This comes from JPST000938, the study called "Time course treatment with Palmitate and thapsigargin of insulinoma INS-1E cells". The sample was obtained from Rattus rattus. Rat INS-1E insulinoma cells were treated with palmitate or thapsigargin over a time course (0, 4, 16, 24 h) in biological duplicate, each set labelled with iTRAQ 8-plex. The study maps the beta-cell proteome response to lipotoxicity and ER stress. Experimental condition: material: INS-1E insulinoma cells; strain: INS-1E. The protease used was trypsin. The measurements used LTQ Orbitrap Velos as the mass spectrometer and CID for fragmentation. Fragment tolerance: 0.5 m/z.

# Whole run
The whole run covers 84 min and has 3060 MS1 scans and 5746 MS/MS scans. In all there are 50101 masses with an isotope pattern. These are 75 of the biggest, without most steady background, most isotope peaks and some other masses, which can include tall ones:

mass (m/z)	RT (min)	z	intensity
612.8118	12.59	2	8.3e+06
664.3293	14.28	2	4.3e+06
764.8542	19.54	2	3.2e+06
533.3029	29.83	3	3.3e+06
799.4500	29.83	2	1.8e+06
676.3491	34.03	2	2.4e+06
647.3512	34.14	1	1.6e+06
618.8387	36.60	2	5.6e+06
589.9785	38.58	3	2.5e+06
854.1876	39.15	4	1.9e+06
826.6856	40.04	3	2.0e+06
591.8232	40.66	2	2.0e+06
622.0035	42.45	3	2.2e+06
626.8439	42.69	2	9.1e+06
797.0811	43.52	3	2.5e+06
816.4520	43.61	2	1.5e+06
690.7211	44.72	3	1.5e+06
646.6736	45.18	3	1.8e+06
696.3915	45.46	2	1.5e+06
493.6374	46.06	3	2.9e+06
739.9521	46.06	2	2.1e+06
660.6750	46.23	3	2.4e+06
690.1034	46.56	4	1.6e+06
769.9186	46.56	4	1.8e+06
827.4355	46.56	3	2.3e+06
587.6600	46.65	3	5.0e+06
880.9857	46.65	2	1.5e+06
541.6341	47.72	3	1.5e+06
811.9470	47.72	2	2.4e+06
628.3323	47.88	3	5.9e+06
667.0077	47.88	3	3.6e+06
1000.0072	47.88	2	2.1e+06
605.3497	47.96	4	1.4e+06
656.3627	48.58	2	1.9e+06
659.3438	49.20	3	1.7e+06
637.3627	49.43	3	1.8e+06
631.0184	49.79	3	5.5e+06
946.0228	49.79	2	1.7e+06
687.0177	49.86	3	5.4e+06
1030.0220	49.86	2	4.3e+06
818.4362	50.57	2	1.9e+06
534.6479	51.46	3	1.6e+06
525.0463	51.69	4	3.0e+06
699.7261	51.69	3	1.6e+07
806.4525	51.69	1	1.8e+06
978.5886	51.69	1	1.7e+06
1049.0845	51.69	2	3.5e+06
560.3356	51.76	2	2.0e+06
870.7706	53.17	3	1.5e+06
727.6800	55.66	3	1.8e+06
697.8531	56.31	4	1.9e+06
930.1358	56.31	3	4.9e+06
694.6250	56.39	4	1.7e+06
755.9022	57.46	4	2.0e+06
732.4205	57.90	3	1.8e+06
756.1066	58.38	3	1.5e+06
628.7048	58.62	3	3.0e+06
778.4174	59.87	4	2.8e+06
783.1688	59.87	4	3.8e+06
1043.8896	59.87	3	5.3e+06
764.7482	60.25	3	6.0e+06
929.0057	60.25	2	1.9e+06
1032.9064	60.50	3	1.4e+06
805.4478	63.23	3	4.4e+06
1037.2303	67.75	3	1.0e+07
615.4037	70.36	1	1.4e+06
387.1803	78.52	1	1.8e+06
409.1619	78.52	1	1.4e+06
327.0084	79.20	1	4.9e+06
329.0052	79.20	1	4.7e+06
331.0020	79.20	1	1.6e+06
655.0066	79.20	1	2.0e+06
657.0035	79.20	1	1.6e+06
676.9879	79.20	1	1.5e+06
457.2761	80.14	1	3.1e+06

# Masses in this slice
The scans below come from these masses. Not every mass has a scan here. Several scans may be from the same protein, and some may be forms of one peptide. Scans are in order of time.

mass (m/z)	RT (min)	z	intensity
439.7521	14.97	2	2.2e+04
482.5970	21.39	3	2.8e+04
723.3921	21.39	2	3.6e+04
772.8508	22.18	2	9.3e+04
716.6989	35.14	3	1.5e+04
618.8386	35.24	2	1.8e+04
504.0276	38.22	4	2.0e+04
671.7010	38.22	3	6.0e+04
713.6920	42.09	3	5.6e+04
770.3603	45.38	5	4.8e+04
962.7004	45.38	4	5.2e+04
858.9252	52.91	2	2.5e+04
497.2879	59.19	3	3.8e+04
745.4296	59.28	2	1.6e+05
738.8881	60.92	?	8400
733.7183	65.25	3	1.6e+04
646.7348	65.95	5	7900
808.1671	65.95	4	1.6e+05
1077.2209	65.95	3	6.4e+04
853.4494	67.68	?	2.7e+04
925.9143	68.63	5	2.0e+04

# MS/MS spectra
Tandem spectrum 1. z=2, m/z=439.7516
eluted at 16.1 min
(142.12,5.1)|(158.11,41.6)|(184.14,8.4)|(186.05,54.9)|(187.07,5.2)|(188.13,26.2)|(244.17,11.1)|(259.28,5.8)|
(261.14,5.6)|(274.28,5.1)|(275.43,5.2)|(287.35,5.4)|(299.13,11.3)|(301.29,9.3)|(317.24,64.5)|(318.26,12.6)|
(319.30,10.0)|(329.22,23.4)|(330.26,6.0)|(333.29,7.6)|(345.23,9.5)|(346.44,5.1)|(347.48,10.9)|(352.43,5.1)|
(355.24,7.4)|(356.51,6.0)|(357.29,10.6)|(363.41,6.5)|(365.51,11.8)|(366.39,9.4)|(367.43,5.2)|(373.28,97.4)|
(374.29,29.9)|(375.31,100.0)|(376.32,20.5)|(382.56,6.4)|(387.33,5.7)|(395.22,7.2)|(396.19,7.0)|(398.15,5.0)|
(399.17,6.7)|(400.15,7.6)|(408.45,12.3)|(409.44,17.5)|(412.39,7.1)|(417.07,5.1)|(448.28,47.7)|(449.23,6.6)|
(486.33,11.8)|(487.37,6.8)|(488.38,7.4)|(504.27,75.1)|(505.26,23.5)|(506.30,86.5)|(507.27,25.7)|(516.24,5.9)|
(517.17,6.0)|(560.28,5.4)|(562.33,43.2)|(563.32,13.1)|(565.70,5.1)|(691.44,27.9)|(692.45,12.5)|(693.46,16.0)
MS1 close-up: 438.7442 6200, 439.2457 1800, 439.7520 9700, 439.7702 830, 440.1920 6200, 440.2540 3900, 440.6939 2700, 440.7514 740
Fragment annotation: -
Top hit: no peptide assigned

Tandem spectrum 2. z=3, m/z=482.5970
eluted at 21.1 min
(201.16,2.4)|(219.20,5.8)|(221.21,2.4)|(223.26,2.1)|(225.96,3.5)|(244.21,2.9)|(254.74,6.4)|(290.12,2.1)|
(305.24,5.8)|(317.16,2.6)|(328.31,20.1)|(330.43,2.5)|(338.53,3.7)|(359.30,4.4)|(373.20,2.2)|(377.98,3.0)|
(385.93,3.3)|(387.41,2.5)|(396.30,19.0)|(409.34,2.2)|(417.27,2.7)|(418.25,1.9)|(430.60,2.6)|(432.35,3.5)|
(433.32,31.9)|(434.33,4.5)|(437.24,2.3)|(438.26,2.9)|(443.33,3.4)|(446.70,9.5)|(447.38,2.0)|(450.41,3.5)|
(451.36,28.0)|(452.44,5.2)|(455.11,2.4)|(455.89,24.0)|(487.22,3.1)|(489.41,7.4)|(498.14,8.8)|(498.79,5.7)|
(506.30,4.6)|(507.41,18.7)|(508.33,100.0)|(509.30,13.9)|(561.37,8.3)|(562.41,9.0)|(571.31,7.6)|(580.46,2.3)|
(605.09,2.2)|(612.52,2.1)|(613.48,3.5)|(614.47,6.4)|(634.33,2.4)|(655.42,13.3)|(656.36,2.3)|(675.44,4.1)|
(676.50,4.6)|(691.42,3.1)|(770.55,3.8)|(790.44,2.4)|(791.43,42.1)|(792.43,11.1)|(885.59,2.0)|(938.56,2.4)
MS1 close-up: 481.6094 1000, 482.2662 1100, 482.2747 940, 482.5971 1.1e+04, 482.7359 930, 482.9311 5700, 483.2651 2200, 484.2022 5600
Fragment annotation: y3 2+ at 328.31; y4 2+ at 385.93; b4 2+ at 396.30; b1 at 433.32; y5 2+ at 443.33; y1 at 451.36; y1 iso1 at 452.44; b6 2+ or y6-H2O 2+ at 498.14; y6 2+ at 507.41; y2 at 508.33; y2 iso1 at 509.30; b2 at 561.37; y3 at 655.42; y3 iso1 at 656.36; b3 at 676.50; y4 at 770.55; b4 at 791.43; b4 iso1 at 792.43; y5 at 885.59; b5 at 938.56
Top hit: (itraq8)-QQDDFGK(itraq8)
Match confidence: 99%
Source protein: Hemiferrin (LOC286987, Q64599, Rattus norvegicus)

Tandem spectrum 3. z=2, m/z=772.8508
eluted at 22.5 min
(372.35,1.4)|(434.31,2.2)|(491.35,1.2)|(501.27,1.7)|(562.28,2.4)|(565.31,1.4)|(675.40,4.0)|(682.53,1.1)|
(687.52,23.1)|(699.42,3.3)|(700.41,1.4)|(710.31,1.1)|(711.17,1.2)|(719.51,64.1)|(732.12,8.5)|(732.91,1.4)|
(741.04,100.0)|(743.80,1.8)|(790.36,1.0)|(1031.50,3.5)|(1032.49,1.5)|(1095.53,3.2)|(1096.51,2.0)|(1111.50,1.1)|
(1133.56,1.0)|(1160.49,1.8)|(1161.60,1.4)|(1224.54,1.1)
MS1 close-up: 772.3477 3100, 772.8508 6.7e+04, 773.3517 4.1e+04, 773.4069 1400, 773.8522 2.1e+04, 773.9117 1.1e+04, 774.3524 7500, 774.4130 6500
Fragment annotation: b1 at 434.31; b2 at 491.35; b3 at 562.28; b4 at 675.40
Top hit: (itraq8)-EGALC(cam)EENM(diox)R
Match confidence: 35%
Source protein: Elongation factor 2 (Eef2, P05197, Rattus norvegicus), if the peptide is right

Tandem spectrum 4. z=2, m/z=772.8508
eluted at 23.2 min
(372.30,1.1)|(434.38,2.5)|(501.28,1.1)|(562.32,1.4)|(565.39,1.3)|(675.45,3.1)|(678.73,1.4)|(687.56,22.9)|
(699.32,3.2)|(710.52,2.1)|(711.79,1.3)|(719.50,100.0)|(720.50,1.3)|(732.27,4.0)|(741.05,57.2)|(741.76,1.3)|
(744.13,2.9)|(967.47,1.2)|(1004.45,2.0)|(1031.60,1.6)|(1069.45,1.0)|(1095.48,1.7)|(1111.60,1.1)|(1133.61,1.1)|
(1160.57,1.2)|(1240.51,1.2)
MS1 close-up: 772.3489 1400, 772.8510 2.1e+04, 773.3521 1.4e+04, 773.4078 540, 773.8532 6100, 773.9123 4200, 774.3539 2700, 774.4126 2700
Fragment annotation: b4 at 675.45; y5 at 710.52
Top hit: (itraq8)-EGALC(cam)EENM(diox)R
Match confidence: 35%
Source protein: Elongation factor 2 (Eef2, P05197, Rattus norvegicus), if the peptide is right

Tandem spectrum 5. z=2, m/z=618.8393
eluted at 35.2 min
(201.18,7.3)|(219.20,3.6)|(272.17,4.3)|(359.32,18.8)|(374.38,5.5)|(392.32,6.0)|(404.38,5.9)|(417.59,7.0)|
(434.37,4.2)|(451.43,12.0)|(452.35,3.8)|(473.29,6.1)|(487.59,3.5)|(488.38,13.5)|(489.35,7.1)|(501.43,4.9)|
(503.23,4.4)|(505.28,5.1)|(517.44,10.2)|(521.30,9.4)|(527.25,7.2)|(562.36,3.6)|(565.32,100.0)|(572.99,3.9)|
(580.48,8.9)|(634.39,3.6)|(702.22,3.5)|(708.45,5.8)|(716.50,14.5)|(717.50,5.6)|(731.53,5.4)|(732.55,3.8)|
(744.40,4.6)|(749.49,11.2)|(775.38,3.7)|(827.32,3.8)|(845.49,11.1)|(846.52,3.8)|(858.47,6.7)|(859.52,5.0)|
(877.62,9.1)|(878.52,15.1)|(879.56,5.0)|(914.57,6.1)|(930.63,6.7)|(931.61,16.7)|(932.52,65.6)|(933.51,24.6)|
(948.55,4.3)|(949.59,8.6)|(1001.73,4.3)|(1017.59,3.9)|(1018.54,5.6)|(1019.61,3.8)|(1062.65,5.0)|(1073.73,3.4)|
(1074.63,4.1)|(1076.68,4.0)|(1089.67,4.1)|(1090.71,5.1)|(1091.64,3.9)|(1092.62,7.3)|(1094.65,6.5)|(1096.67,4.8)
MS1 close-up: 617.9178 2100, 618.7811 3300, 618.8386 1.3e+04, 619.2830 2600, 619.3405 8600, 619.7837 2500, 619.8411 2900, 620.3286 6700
Fragment annotation: y3 at 359.32; b1 at 392.32; y4 at 488.38; b2 at 521.30; y6 at 716.50; y6 iso1 at 717.50; b4-H2O at 731.53; b4 at 749.49; y7 at 845.49; y7 iso1 at 846.52; b5 at 878.52; b5 iso1 at 879.56; b6-H2O at 931.61; b6-NH3 at 932.52; b6-NH3 iso1 at 933.51; b6 at 949.59; b7 at 1062.65
Top hit: (itraq8)-SEVEEAIR
Match confidence: 99%
Source protein: Angiotensin-converting enzyme 2 (Ace2, Q5EGZ1, Rattus norvegicus)

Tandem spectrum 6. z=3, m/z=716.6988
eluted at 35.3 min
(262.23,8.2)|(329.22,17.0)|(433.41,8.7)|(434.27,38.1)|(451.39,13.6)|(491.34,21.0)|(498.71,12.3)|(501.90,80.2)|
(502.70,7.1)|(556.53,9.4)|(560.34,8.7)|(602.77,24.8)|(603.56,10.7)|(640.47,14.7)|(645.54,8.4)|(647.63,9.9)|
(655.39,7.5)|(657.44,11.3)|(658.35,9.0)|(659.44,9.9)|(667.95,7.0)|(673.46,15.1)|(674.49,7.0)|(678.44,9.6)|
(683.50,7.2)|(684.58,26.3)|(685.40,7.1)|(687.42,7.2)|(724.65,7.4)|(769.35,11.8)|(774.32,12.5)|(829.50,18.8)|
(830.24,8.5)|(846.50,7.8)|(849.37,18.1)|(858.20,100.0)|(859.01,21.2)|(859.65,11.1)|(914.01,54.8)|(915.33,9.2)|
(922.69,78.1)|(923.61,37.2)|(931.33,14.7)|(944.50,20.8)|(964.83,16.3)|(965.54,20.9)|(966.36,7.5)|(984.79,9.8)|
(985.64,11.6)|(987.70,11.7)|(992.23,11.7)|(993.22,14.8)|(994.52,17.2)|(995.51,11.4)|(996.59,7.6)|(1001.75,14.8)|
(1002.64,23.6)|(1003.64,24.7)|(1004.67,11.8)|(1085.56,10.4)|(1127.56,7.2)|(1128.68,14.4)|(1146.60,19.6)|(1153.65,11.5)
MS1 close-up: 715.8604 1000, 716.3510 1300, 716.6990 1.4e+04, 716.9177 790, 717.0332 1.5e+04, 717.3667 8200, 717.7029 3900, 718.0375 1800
Fragment annotation: b1 at 434.27; b2 at 491.34; y8 2+ at 501.90; a3 at 560.34; y10 2+ at 602.77; y5-NH3 at 640.47; y5 at 657.44; b4-H2O at 683.50; y13 2+ at 724.65; y15 2+ at 829.50; y16 2+ at 858.20; b15 2+ at 931.33; b7 at 944.50; b16 2+ at 987.70; y8 at 1002.64; b9 at 1146.60
Top hit: (itraq8)-EGPIGGESDSEEVRNIR
Match confidence: 99%
Source protein: MTCL family member 3 (Mtcl3, A0ABK0L8H3, Rattus norvegicus)

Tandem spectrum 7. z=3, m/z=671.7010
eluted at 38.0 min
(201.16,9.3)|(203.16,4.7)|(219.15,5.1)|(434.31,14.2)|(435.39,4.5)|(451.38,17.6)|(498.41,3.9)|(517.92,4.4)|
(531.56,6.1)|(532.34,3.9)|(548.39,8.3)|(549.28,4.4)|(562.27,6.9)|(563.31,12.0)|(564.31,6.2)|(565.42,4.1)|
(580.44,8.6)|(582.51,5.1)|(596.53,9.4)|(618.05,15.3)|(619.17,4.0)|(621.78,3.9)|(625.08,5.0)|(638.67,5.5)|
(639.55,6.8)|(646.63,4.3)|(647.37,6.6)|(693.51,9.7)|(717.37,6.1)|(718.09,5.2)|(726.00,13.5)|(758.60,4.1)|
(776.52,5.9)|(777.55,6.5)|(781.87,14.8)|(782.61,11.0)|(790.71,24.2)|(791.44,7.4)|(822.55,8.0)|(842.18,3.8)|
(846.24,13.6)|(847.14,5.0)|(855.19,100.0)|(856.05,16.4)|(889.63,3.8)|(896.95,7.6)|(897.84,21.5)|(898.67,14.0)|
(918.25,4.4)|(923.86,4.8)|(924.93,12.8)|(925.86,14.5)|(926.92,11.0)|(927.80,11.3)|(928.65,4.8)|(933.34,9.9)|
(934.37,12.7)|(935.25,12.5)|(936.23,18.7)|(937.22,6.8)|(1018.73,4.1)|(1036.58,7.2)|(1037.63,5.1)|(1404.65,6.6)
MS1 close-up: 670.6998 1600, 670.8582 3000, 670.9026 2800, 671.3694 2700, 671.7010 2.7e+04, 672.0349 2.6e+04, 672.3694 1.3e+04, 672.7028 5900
Fragment annotation: b1 at 434.31; b1 iso1 at 435.39; y1 at 451.38; b2 at 563.31; y2 at 580.44; b7 2+ at 596.53; y3 at 693.51; y9 2+ at 726.00; b4 at 777.55; y10 2+ at 790.71; y4 at 822.55
Top hit: (itraq8)-EETLREEELEK(itraq8)
Match confidence: 99%
Source protein: Small ribosomal subunit protein mS25 (Mrps25, Q4QR80, Rattus norvegicus)

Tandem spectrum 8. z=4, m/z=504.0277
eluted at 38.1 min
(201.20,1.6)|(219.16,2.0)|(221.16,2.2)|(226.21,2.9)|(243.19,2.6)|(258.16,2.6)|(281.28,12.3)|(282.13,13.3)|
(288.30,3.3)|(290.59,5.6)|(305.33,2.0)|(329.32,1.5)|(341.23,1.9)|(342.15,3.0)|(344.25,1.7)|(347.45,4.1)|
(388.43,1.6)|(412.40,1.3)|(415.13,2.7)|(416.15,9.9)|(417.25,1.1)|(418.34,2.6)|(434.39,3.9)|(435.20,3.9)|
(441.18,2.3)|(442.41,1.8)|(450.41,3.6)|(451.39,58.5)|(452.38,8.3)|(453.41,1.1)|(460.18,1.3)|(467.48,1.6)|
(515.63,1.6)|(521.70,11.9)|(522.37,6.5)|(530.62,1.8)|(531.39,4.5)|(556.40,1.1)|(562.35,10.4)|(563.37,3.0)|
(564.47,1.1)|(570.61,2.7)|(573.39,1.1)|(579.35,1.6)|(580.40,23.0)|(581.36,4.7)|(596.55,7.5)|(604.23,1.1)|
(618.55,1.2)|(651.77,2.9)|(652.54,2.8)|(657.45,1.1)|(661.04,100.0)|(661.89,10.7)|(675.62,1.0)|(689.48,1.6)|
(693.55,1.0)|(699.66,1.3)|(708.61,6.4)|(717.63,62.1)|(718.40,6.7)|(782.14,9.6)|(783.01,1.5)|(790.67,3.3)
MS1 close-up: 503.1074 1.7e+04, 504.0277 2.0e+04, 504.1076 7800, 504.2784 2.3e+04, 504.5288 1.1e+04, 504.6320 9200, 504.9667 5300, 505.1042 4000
The same neutral mass as scan 7, at another charge and at about the same time. Recurring here: that scan's b7 2+, y1, y2 and y10 2+.
Fragment annotation: y1 at 451.39; y1 iso1 at 452.38; y2-H2O at 562.35; y2 at 580.40; y2 iso1 at 581.36; b7 2+ at 596.55; b8 2+ at 661.04; b9 2+ at 717.63; b10 2+ at 782.14; y10 2+ at 790.67
Top hit: (itraq8)-EETLREEELEK(itraq8)
Match confidence: 99%
Source protein: Small ribosomal subunit protein mS25 (Mrps25, Q4QR80, Rattus norvegicus)

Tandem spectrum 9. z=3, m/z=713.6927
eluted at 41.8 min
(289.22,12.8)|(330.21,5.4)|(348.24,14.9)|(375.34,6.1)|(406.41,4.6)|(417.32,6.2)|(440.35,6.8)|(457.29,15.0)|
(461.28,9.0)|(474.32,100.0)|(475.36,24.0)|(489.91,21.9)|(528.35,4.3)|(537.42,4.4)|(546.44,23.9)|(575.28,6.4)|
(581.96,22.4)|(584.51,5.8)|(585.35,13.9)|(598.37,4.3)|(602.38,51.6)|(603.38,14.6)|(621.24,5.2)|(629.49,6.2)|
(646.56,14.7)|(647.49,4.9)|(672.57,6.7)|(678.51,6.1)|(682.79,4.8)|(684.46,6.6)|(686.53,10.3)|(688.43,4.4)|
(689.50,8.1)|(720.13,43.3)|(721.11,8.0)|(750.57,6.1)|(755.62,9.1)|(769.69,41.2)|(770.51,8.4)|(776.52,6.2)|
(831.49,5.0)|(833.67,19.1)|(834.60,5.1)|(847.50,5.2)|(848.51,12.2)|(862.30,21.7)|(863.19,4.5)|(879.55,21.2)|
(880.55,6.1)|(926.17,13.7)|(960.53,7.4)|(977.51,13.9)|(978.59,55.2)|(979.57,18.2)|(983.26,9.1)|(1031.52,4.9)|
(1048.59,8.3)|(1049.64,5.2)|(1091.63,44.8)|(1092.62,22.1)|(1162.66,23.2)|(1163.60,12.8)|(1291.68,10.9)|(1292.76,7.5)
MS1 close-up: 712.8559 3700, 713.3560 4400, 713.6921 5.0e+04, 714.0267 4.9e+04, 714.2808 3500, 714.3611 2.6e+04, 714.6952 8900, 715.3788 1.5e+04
Fragment annotation: y2 at 289.22; b1 at 406.41; y3 at 417.32; y4-NH3 at 457.29; y4 at 474.32; b7 2+ at 546.44; y5-NH3 at 585.35; y5 at 602.38; b9 2+ at 646.56; y6-NH3 at 684.46; y12-H2O 2+ at 686.53; b10 2+ at 720.13; b4 at 750.57; b11 2+ at 769.69; y7-NH3 at 831.49; b12 2+ at 833.67; y7 at 848.51; b13 2+ at 862.30; b5 at 879.55; b5 iso1 at 880.55; b14 2+ at 926.17; y8 at 977.51; b6 at 978.59; b6 iso1 at 979.57; b15 2+ at 983.26; y9-NH3 at 1031.52; y9 at 1048.59; y9 iso1 at 1049.64; b7 at 1091.63; b7 iso1 at 1092.62; b8 at 1162.66; b8 iso1 at 1163.60; b9 at 1291.68; b9 iso1 at 1292.76
Top hit: (itraq8)-TSQEEVLAEM(ox)VQGQNR
Match confidence: 99%
Source protein: Zinc finger CCCH domain-containing protein 14 (Zc3h14, Q7TMD5, Rattus norvegicus)

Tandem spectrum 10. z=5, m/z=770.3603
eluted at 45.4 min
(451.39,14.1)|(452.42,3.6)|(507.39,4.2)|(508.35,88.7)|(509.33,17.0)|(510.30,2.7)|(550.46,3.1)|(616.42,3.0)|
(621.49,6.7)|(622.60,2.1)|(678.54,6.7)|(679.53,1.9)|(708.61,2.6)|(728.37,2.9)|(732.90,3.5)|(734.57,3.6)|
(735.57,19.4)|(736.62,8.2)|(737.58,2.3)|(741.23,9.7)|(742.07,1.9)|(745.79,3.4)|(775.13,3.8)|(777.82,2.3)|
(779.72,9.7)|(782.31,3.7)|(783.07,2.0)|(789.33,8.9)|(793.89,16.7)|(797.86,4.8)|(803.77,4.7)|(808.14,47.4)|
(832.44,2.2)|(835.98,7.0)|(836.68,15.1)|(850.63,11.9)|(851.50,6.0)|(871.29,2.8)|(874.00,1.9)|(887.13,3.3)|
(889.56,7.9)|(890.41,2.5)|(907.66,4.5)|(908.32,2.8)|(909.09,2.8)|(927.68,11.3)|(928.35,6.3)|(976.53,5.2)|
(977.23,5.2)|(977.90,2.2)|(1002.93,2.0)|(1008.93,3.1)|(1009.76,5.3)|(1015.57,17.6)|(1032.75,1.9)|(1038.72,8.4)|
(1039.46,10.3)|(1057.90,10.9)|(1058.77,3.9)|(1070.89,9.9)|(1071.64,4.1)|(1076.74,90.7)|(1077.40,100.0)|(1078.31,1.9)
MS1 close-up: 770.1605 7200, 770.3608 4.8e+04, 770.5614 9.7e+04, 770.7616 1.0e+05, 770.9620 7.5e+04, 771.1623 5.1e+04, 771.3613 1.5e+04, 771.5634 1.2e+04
Fragment annotation: y1 at 451.39; y1 iso1 at 452.42; y2 at 508.35; y2 iso1 at 509.33; a3 at 550.46; y3 at 621.49; y3 iso1 at 622.60; y4 at 678.54; y4 iso1 at 679.53; y5 at 735.57; y5 iso1 at 736.62; b21 3+ at 927.68; b24 3+ at 1038.72; b16 2+ or b25 3+ at 1057.90; b26 3+ at 1076.74
Top hit: (itraq8)-GTDYENVQIHM(ox)GTIHPEFC(cam)DDM(ox)DAGGLGK(itraq8)
Match confidence: 98%
Source protein: Chromosome alignment-maintaining phosphoprotein 1 (Champ1, A6IWF8, Rattus norvegicus)

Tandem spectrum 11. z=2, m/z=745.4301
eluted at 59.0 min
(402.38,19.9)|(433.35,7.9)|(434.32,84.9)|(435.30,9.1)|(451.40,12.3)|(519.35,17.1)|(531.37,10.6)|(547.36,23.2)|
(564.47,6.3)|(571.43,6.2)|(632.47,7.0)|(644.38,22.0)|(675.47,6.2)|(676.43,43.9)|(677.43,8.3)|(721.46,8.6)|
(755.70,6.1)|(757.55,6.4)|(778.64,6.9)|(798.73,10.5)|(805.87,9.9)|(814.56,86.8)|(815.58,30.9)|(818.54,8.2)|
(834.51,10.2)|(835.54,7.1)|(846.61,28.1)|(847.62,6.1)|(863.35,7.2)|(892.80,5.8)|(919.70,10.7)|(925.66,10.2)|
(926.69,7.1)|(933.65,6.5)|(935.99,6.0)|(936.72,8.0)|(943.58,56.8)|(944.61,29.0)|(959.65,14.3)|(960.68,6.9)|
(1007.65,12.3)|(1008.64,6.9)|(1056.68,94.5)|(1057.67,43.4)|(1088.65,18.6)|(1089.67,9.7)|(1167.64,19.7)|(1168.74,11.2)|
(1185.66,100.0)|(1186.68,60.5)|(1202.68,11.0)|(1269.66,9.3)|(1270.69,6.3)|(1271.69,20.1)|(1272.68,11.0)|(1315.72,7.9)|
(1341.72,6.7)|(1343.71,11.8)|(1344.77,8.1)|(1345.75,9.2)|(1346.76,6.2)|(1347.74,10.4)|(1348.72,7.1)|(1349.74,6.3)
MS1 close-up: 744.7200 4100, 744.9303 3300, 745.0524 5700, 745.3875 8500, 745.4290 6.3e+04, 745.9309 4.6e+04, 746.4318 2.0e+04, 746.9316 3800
Fragment annotation: y3 at 402.38; b1 at 434.32; b1 iso1 at 435.30; a2 at 519.35; y4 at 531.37; b2 at 547.36; y5 at 644.38; b3 at 676.43; b3 iso1 at 677.43; y6 at 757.55; y7 at 814.56; y7 iso1 at 815.58; a5 at 818.54; b5 at 846.61; b5 iso1 at 847.62; y8-H2O at 925.66; y8-H2O iso1 at 926.69; y8 at 943.58; y8 iso1 at 944.61; b6 at 959.65; b6 iso1 at 960.68; y9 at 1056.68; y9 iso1 at 1057.67; b7 at 1088.65; b7 iso1 at 1089.67; b8-NH3 at 1185.66; b8-NH3 iso1 at 1186.68; b8 at 1202.68; b9 at 1315.72
Top hit: (itraq8)-EIEGLLENIR
Match confidence: 99%
Source protein: Kinesin-like protein (Kif3a, A0A8I6AP89, Rattus norvegicus)

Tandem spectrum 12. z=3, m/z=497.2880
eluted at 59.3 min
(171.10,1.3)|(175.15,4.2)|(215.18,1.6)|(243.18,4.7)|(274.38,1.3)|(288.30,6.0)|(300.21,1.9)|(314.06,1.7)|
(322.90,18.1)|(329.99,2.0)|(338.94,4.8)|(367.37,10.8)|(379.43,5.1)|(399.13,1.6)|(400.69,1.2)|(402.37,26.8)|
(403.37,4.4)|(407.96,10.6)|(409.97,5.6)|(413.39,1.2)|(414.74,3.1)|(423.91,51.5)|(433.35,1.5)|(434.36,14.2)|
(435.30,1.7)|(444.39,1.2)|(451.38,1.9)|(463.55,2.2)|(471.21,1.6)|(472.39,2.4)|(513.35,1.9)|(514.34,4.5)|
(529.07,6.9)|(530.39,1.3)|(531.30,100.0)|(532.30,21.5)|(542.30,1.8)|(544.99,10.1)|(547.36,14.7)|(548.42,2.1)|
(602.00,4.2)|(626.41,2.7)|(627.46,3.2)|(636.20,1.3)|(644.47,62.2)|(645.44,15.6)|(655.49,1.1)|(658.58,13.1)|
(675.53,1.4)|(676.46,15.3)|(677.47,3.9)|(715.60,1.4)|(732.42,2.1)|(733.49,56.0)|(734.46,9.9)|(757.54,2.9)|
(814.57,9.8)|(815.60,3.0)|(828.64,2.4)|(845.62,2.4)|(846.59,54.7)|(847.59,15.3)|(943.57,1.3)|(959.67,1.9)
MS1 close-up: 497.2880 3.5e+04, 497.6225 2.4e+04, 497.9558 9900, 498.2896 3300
Same neutral mass as scan 11, in a different charge state and at about the same time. Shared peaks include that scan's b5, b6, y3, y4, y5, y6, y7 and y8.
Fragment annotation: y1 at 175.15; y2 at 288.30; y5 2+ at 322.90; b4 2+ at 367.37; y6 2+ at 379.43; y3 at 402.37; y3 iso1 at 403.37; y7 2+ at 407.96; b5 2+ at 423.91; b1 at 434.36; b1 iso1 at 435.30; y8 2+ at 472.39; y4-NH3 at 514.34; y9 2+ at 529.07; y4 at 531.30; y4 iso1 at 532.30; b7 2+ at 544.99; b2 at 547.36; b2 iso1 at 548.42; b8 2+ at 602.00; y5-H2O at 626.41; y5-NH3 at 627.46; y5 at 644.47; y5 iso1 at 645.44; b9 2+ at 658.58; b3 at 676.46; b3 iso1 at 677.47; b4 at 733.49; b4 iso1 at 734.46; y6 at 757.54; y7 at 814.57; y7 iso1 at 815.60; b5-H2O at 828.64; b5 at 846.59; b5 iso1 at 847.59; y8 at 943.57; b6 at 959.67
Top hit: (itraq8)-EIEGLLENIR
Match confidence: 99%
Source protein: Kinesin-like protein (Kif3a, A0A8I6AP89, Rattus norvegicus)

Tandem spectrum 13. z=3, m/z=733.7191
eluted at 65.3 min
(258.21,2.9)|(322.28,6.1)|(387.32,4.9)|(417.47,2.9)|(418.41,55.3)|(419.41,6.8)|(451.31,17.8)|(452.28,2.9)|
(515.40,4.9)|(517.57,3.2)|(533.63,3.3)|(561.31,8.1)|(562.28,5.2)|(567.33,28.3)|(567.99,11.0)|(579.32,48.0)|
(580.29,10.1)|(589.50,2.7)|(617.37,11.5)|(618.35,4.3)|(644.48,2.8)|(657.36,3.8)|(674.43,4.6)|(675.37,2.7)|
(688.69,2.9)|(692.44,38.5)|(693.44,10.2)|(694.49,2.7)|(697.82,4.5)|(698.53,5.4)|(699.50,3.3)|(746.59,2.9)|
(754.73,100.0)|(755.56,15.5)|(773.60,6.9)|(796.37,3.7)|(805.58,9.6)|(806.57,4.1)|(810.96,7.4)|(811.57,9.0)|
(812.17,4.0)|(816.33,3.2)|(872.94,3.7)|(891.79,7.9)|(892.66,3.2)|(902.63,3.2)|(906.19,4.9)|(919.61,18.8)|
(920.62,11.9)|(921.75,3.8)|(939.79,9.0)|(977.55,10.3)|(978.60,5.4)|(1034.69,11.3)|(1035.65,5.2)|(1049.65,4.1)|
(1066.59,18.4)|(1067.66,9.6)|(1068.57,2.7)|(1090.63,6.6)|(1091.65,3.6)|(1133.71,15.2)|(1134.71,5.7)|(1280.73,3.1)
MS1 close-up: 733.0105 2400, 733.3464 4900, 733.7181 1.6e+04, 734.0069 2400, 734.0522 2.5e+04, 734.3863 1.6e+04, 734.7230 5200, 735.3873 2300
Fragment annotation: y2 at 322.28; b1 at 418.41; b1 iso1 at 419.41; y3 at 451.31; y3 iso1 at 452.28; b2 at 515.40; y4-H2O at 561.31; b7 2+ at 567.33; y4 at 579.32; y4 iso1 at 580.29; b3 at 644.48; y5-H2O at 674.43; y5 at 692.44; y5 iso1 at 693.44; b10 2+ at 754.73; b4 at 773.60; y6 at 805.58; y6 iso1 at 806.57; y7 at 919.61; b13 2+ at 939.79; b6 at 1034.69; b6 iso1 at 1035.65; y8-NH3 at 1049.65; y8 at 1066.59; y8 iso1 at 1067.66; b7 at 1133.71; b7 iso1 at 1134.71; b8 at 1280.73
Top hit: (itraq8)-IPEEFNVFNLIQEM(ox)R
Match confidence: 99%
Source protein: Tyrosine-protein phosphatase non-receptor type 12 (Ptpn12, A6K5C4, Rattus norvegicus)

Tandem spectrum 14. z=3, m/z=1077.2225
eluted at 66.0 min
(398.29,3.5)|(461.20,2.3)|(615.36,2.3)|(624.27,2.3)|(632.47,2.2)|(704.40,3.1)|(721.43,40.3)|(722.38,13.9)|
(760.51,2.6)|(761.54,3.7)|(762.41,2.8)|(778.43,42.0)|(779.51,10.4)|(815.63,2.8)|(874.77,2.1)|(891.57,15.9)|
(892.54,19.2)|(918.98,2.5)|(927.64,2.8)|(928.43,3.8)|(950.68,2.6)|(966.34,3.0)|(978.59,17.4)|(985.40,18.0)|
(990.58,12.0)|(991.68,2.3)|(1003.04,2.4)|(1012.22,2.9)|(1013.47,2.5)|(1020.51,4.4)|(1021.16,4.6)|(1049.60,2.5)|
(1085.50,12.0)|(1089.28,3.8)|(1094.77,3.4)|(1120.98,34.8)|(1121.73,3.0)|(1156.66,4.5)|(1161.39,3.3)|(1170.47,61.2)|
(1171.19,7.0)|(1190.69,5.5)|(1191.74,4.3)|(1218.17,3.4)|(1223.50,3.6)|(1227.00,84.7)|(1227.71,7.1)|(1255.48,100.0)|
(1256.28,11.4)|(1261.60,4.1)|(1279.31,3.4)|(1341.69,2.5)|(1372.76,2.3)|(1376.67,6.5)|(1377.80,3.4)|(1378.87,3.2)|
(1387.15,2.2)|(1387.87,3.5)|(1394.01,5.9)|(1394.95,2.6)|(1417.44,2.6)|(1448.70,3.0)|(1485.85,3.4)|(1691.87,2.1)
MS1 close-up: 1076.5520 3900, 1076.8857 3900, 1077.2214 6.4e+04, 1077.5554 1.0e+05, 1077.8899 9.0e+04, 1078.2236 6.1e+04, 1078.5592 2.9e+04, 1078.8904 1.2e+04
Fragment annotation: y3 at 398.29; y5 at 624.27; y6-NH3 at 704.40; y6 at 721.43; y6 iso1 at 722.38; y7-H2O at 760.51; y7 at 778.43; y7 iso1 at 779.51; y8 at 891.57; y17 2+ at 918.98; b15 2+ at 927.64; b16 2+ at 985.40; y9 at 990.58; y9 iso1 at 991.68; b18 2+ at 1085.50; b8 at 1094.77; b19 2+ at 1120.98; b20 2+ at 1170.47; y11 at 1190.69; y11 iso1 at 1191.74; b21 2+ at 1227.00; b22 2+ at 1255.48; y12 at 1261.60; y13 at 1376.67; y13 iso1 at 1377.80; b11 at 1394.01; b11 iso1 at 1394.95
Top hit: (itraq8)-AAHGVLLQALDEM(ox)LADAEAVLGPPEHNQ
Match confidence: 99%
Source protein: Immunity-related GTPase Q (Irgq, A0ABK0M2S5, Rattus norvegicus)

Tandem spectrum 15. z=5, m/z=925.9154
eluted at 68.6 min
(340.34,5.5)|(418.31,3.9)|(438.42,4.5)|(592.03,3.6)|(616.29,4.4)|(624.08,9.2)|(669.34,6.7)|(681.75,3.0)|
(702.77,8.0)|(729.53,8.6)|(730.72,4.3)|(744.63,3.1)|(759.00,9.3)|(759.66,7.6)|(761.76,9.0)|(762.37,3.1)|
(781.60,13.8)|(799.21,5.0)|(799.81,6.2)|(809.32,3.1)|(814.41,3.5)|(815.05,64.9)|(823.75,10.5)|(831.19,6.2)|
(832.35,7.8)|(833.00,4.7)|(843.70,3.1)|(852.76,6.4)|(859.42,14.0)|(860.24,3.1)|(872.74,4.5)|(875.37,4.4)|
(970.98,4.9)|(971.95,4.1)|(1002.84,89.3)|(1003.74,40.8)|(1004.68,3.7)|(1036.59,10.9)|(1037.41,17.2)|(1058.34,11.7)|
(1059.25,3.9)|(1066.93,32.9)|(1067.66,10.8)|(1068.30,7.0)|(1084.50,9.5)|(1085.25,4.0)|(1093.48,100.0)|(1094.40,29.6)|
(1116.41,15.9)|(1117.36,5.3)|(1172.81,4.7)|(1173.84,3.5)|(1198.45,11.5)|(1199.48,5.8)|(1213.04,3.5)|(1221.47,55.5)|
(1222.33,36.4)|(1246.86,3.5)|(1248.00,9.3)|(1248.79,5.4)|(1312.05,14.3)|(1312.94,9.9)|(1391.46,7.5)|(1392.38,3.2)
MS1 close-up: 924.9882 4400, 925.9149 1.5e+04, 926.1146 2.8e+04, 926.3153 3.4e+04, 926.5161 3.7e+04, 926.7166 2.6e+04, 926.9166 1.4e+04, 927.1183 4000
Fragment annotation: b1 at 418.31; y6-H2O at 616.29; y11 2+ at 624.08; b7 2+ at 702.77; b8 2+ at 759.00; y14 2+ at 781.60; b9 2+ at 823.75; b5 at 843.70; b10 2+ at 859.42; y18 2+ at 1002.84; b13 2+ at 1036.59; y28 3+ at 1037.41; y19 2+ at 1066.93; b14 2+ at 1093.48; y20 2+ at 1116.41; y21 2+ at 1172.81; b16 2+ at 1198.45; y22 2+ at 1221.47; b17 2+ at 1248.00; b18 2+ at 1312.05
Top hit: (itraq8)-LVQVVQK(itraq8)LEAEPELPLVQPVFVTVDPERDDVAAM(ox)AR
Match confidence: 99%
Source protein: Thymidine phosphorylase (Sco2, A0A8I5ZWG1, Rattus norvegicus)

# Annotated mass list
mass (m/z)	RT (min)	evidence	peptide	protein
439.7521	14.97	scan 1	not assigned	-
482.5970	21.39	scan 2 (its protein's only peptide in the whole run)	(itraq8)-QQDDFGK(itraq8)	Hemiferrin (Q64599) (rests on one peptide)
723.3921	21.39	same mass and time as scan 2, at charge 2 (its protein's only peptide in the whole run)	(itraq8)-QQDDFGK(itraq8)	Hemiferrin (Q64599) (rests on one peptide)
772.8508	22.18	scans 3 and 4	(itraq8)-EGALC(cam)EENM(diox)R (only a guess)	Eef2, if the peptide is right
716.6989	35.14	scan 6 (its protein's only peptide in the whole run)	(itraq8)-EGPIGGESDSEEVRNIR	Mtcl3 (rests on one peptide)
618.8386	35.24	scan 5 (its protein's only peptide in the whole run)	(itraq8)-SEVEEAIR	Ace2 (rests on one peptide)
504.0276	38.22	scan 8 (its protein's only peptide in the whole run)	(itraq8)-EETLREEELEK(itraq8)	Mrps25 (rests on one peptide)
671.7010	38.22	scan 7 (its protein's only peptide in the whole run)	(itraq8)-EETLREEELEK(itraq8)	Mrps25 (rests on one peptide)
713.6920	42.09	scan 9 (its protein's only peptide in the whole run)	(itraq8)-TSQEEVLAEM(ox)VQGQNR	Zc3h14 (rests on one peptide)
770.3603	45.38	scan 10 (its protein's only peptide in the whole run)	(itraq8)-GTDYENVQIHM(ox)GTIHPEFC(cam)DDM(ox)DAGGLGK(itraq8)	Champ1 (rests on one peptide)
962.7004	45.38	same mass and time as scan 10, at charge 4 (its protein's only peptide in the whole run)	(itraq8)-GTDYENVQIHM(ox)GTIHPEFC(cam)DDM(ox)DAGGLGK(itraq8)	Champ1 (rests on one peptide)
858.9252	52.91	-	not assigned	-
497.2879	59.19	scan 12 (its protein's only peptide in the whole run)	(itraq8)-EIEGLLENIR	Kif3a (rests on one peptide)
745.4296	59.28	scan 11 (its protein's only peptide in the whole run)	(itraq8)-EIEGLLENIR	Kif3a (rests on one peptide)
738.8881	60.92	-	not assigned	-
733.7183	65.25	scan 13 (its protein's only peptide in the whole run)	(itraq8)-IPEEFNVFNLIQEM(ox)R	Ptpn12 (rests on one peptide)
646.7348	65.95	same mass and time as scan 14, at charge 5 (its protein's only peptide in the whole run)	(itraq8)-AAHGVLLQALDEM(ox)LADAEAVLGPPEHNQ	Irgq (rests on one peptide)
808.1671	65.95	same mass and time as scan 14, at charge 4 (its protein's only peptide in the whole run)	(itraq8)-AAHGVLLQALDEM(ox)LADAEAVLGPPEHNQ	Irgq (rests on one peptide)
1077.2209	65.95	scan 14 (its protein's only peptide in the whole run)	(itraq8)-AAHGVLLQALDEM(ox)LADAEAVLGPPEHNQ	Irgq (rests on one peptide)
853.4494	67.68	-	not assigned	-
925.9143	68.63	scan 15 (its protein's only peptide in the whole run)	(itraq8)-LVQVVQK(itraq8)LEAEPELPLVQPVFVTVDPERDDVAAM(ox)AR	Sco2 (rests on one peptide)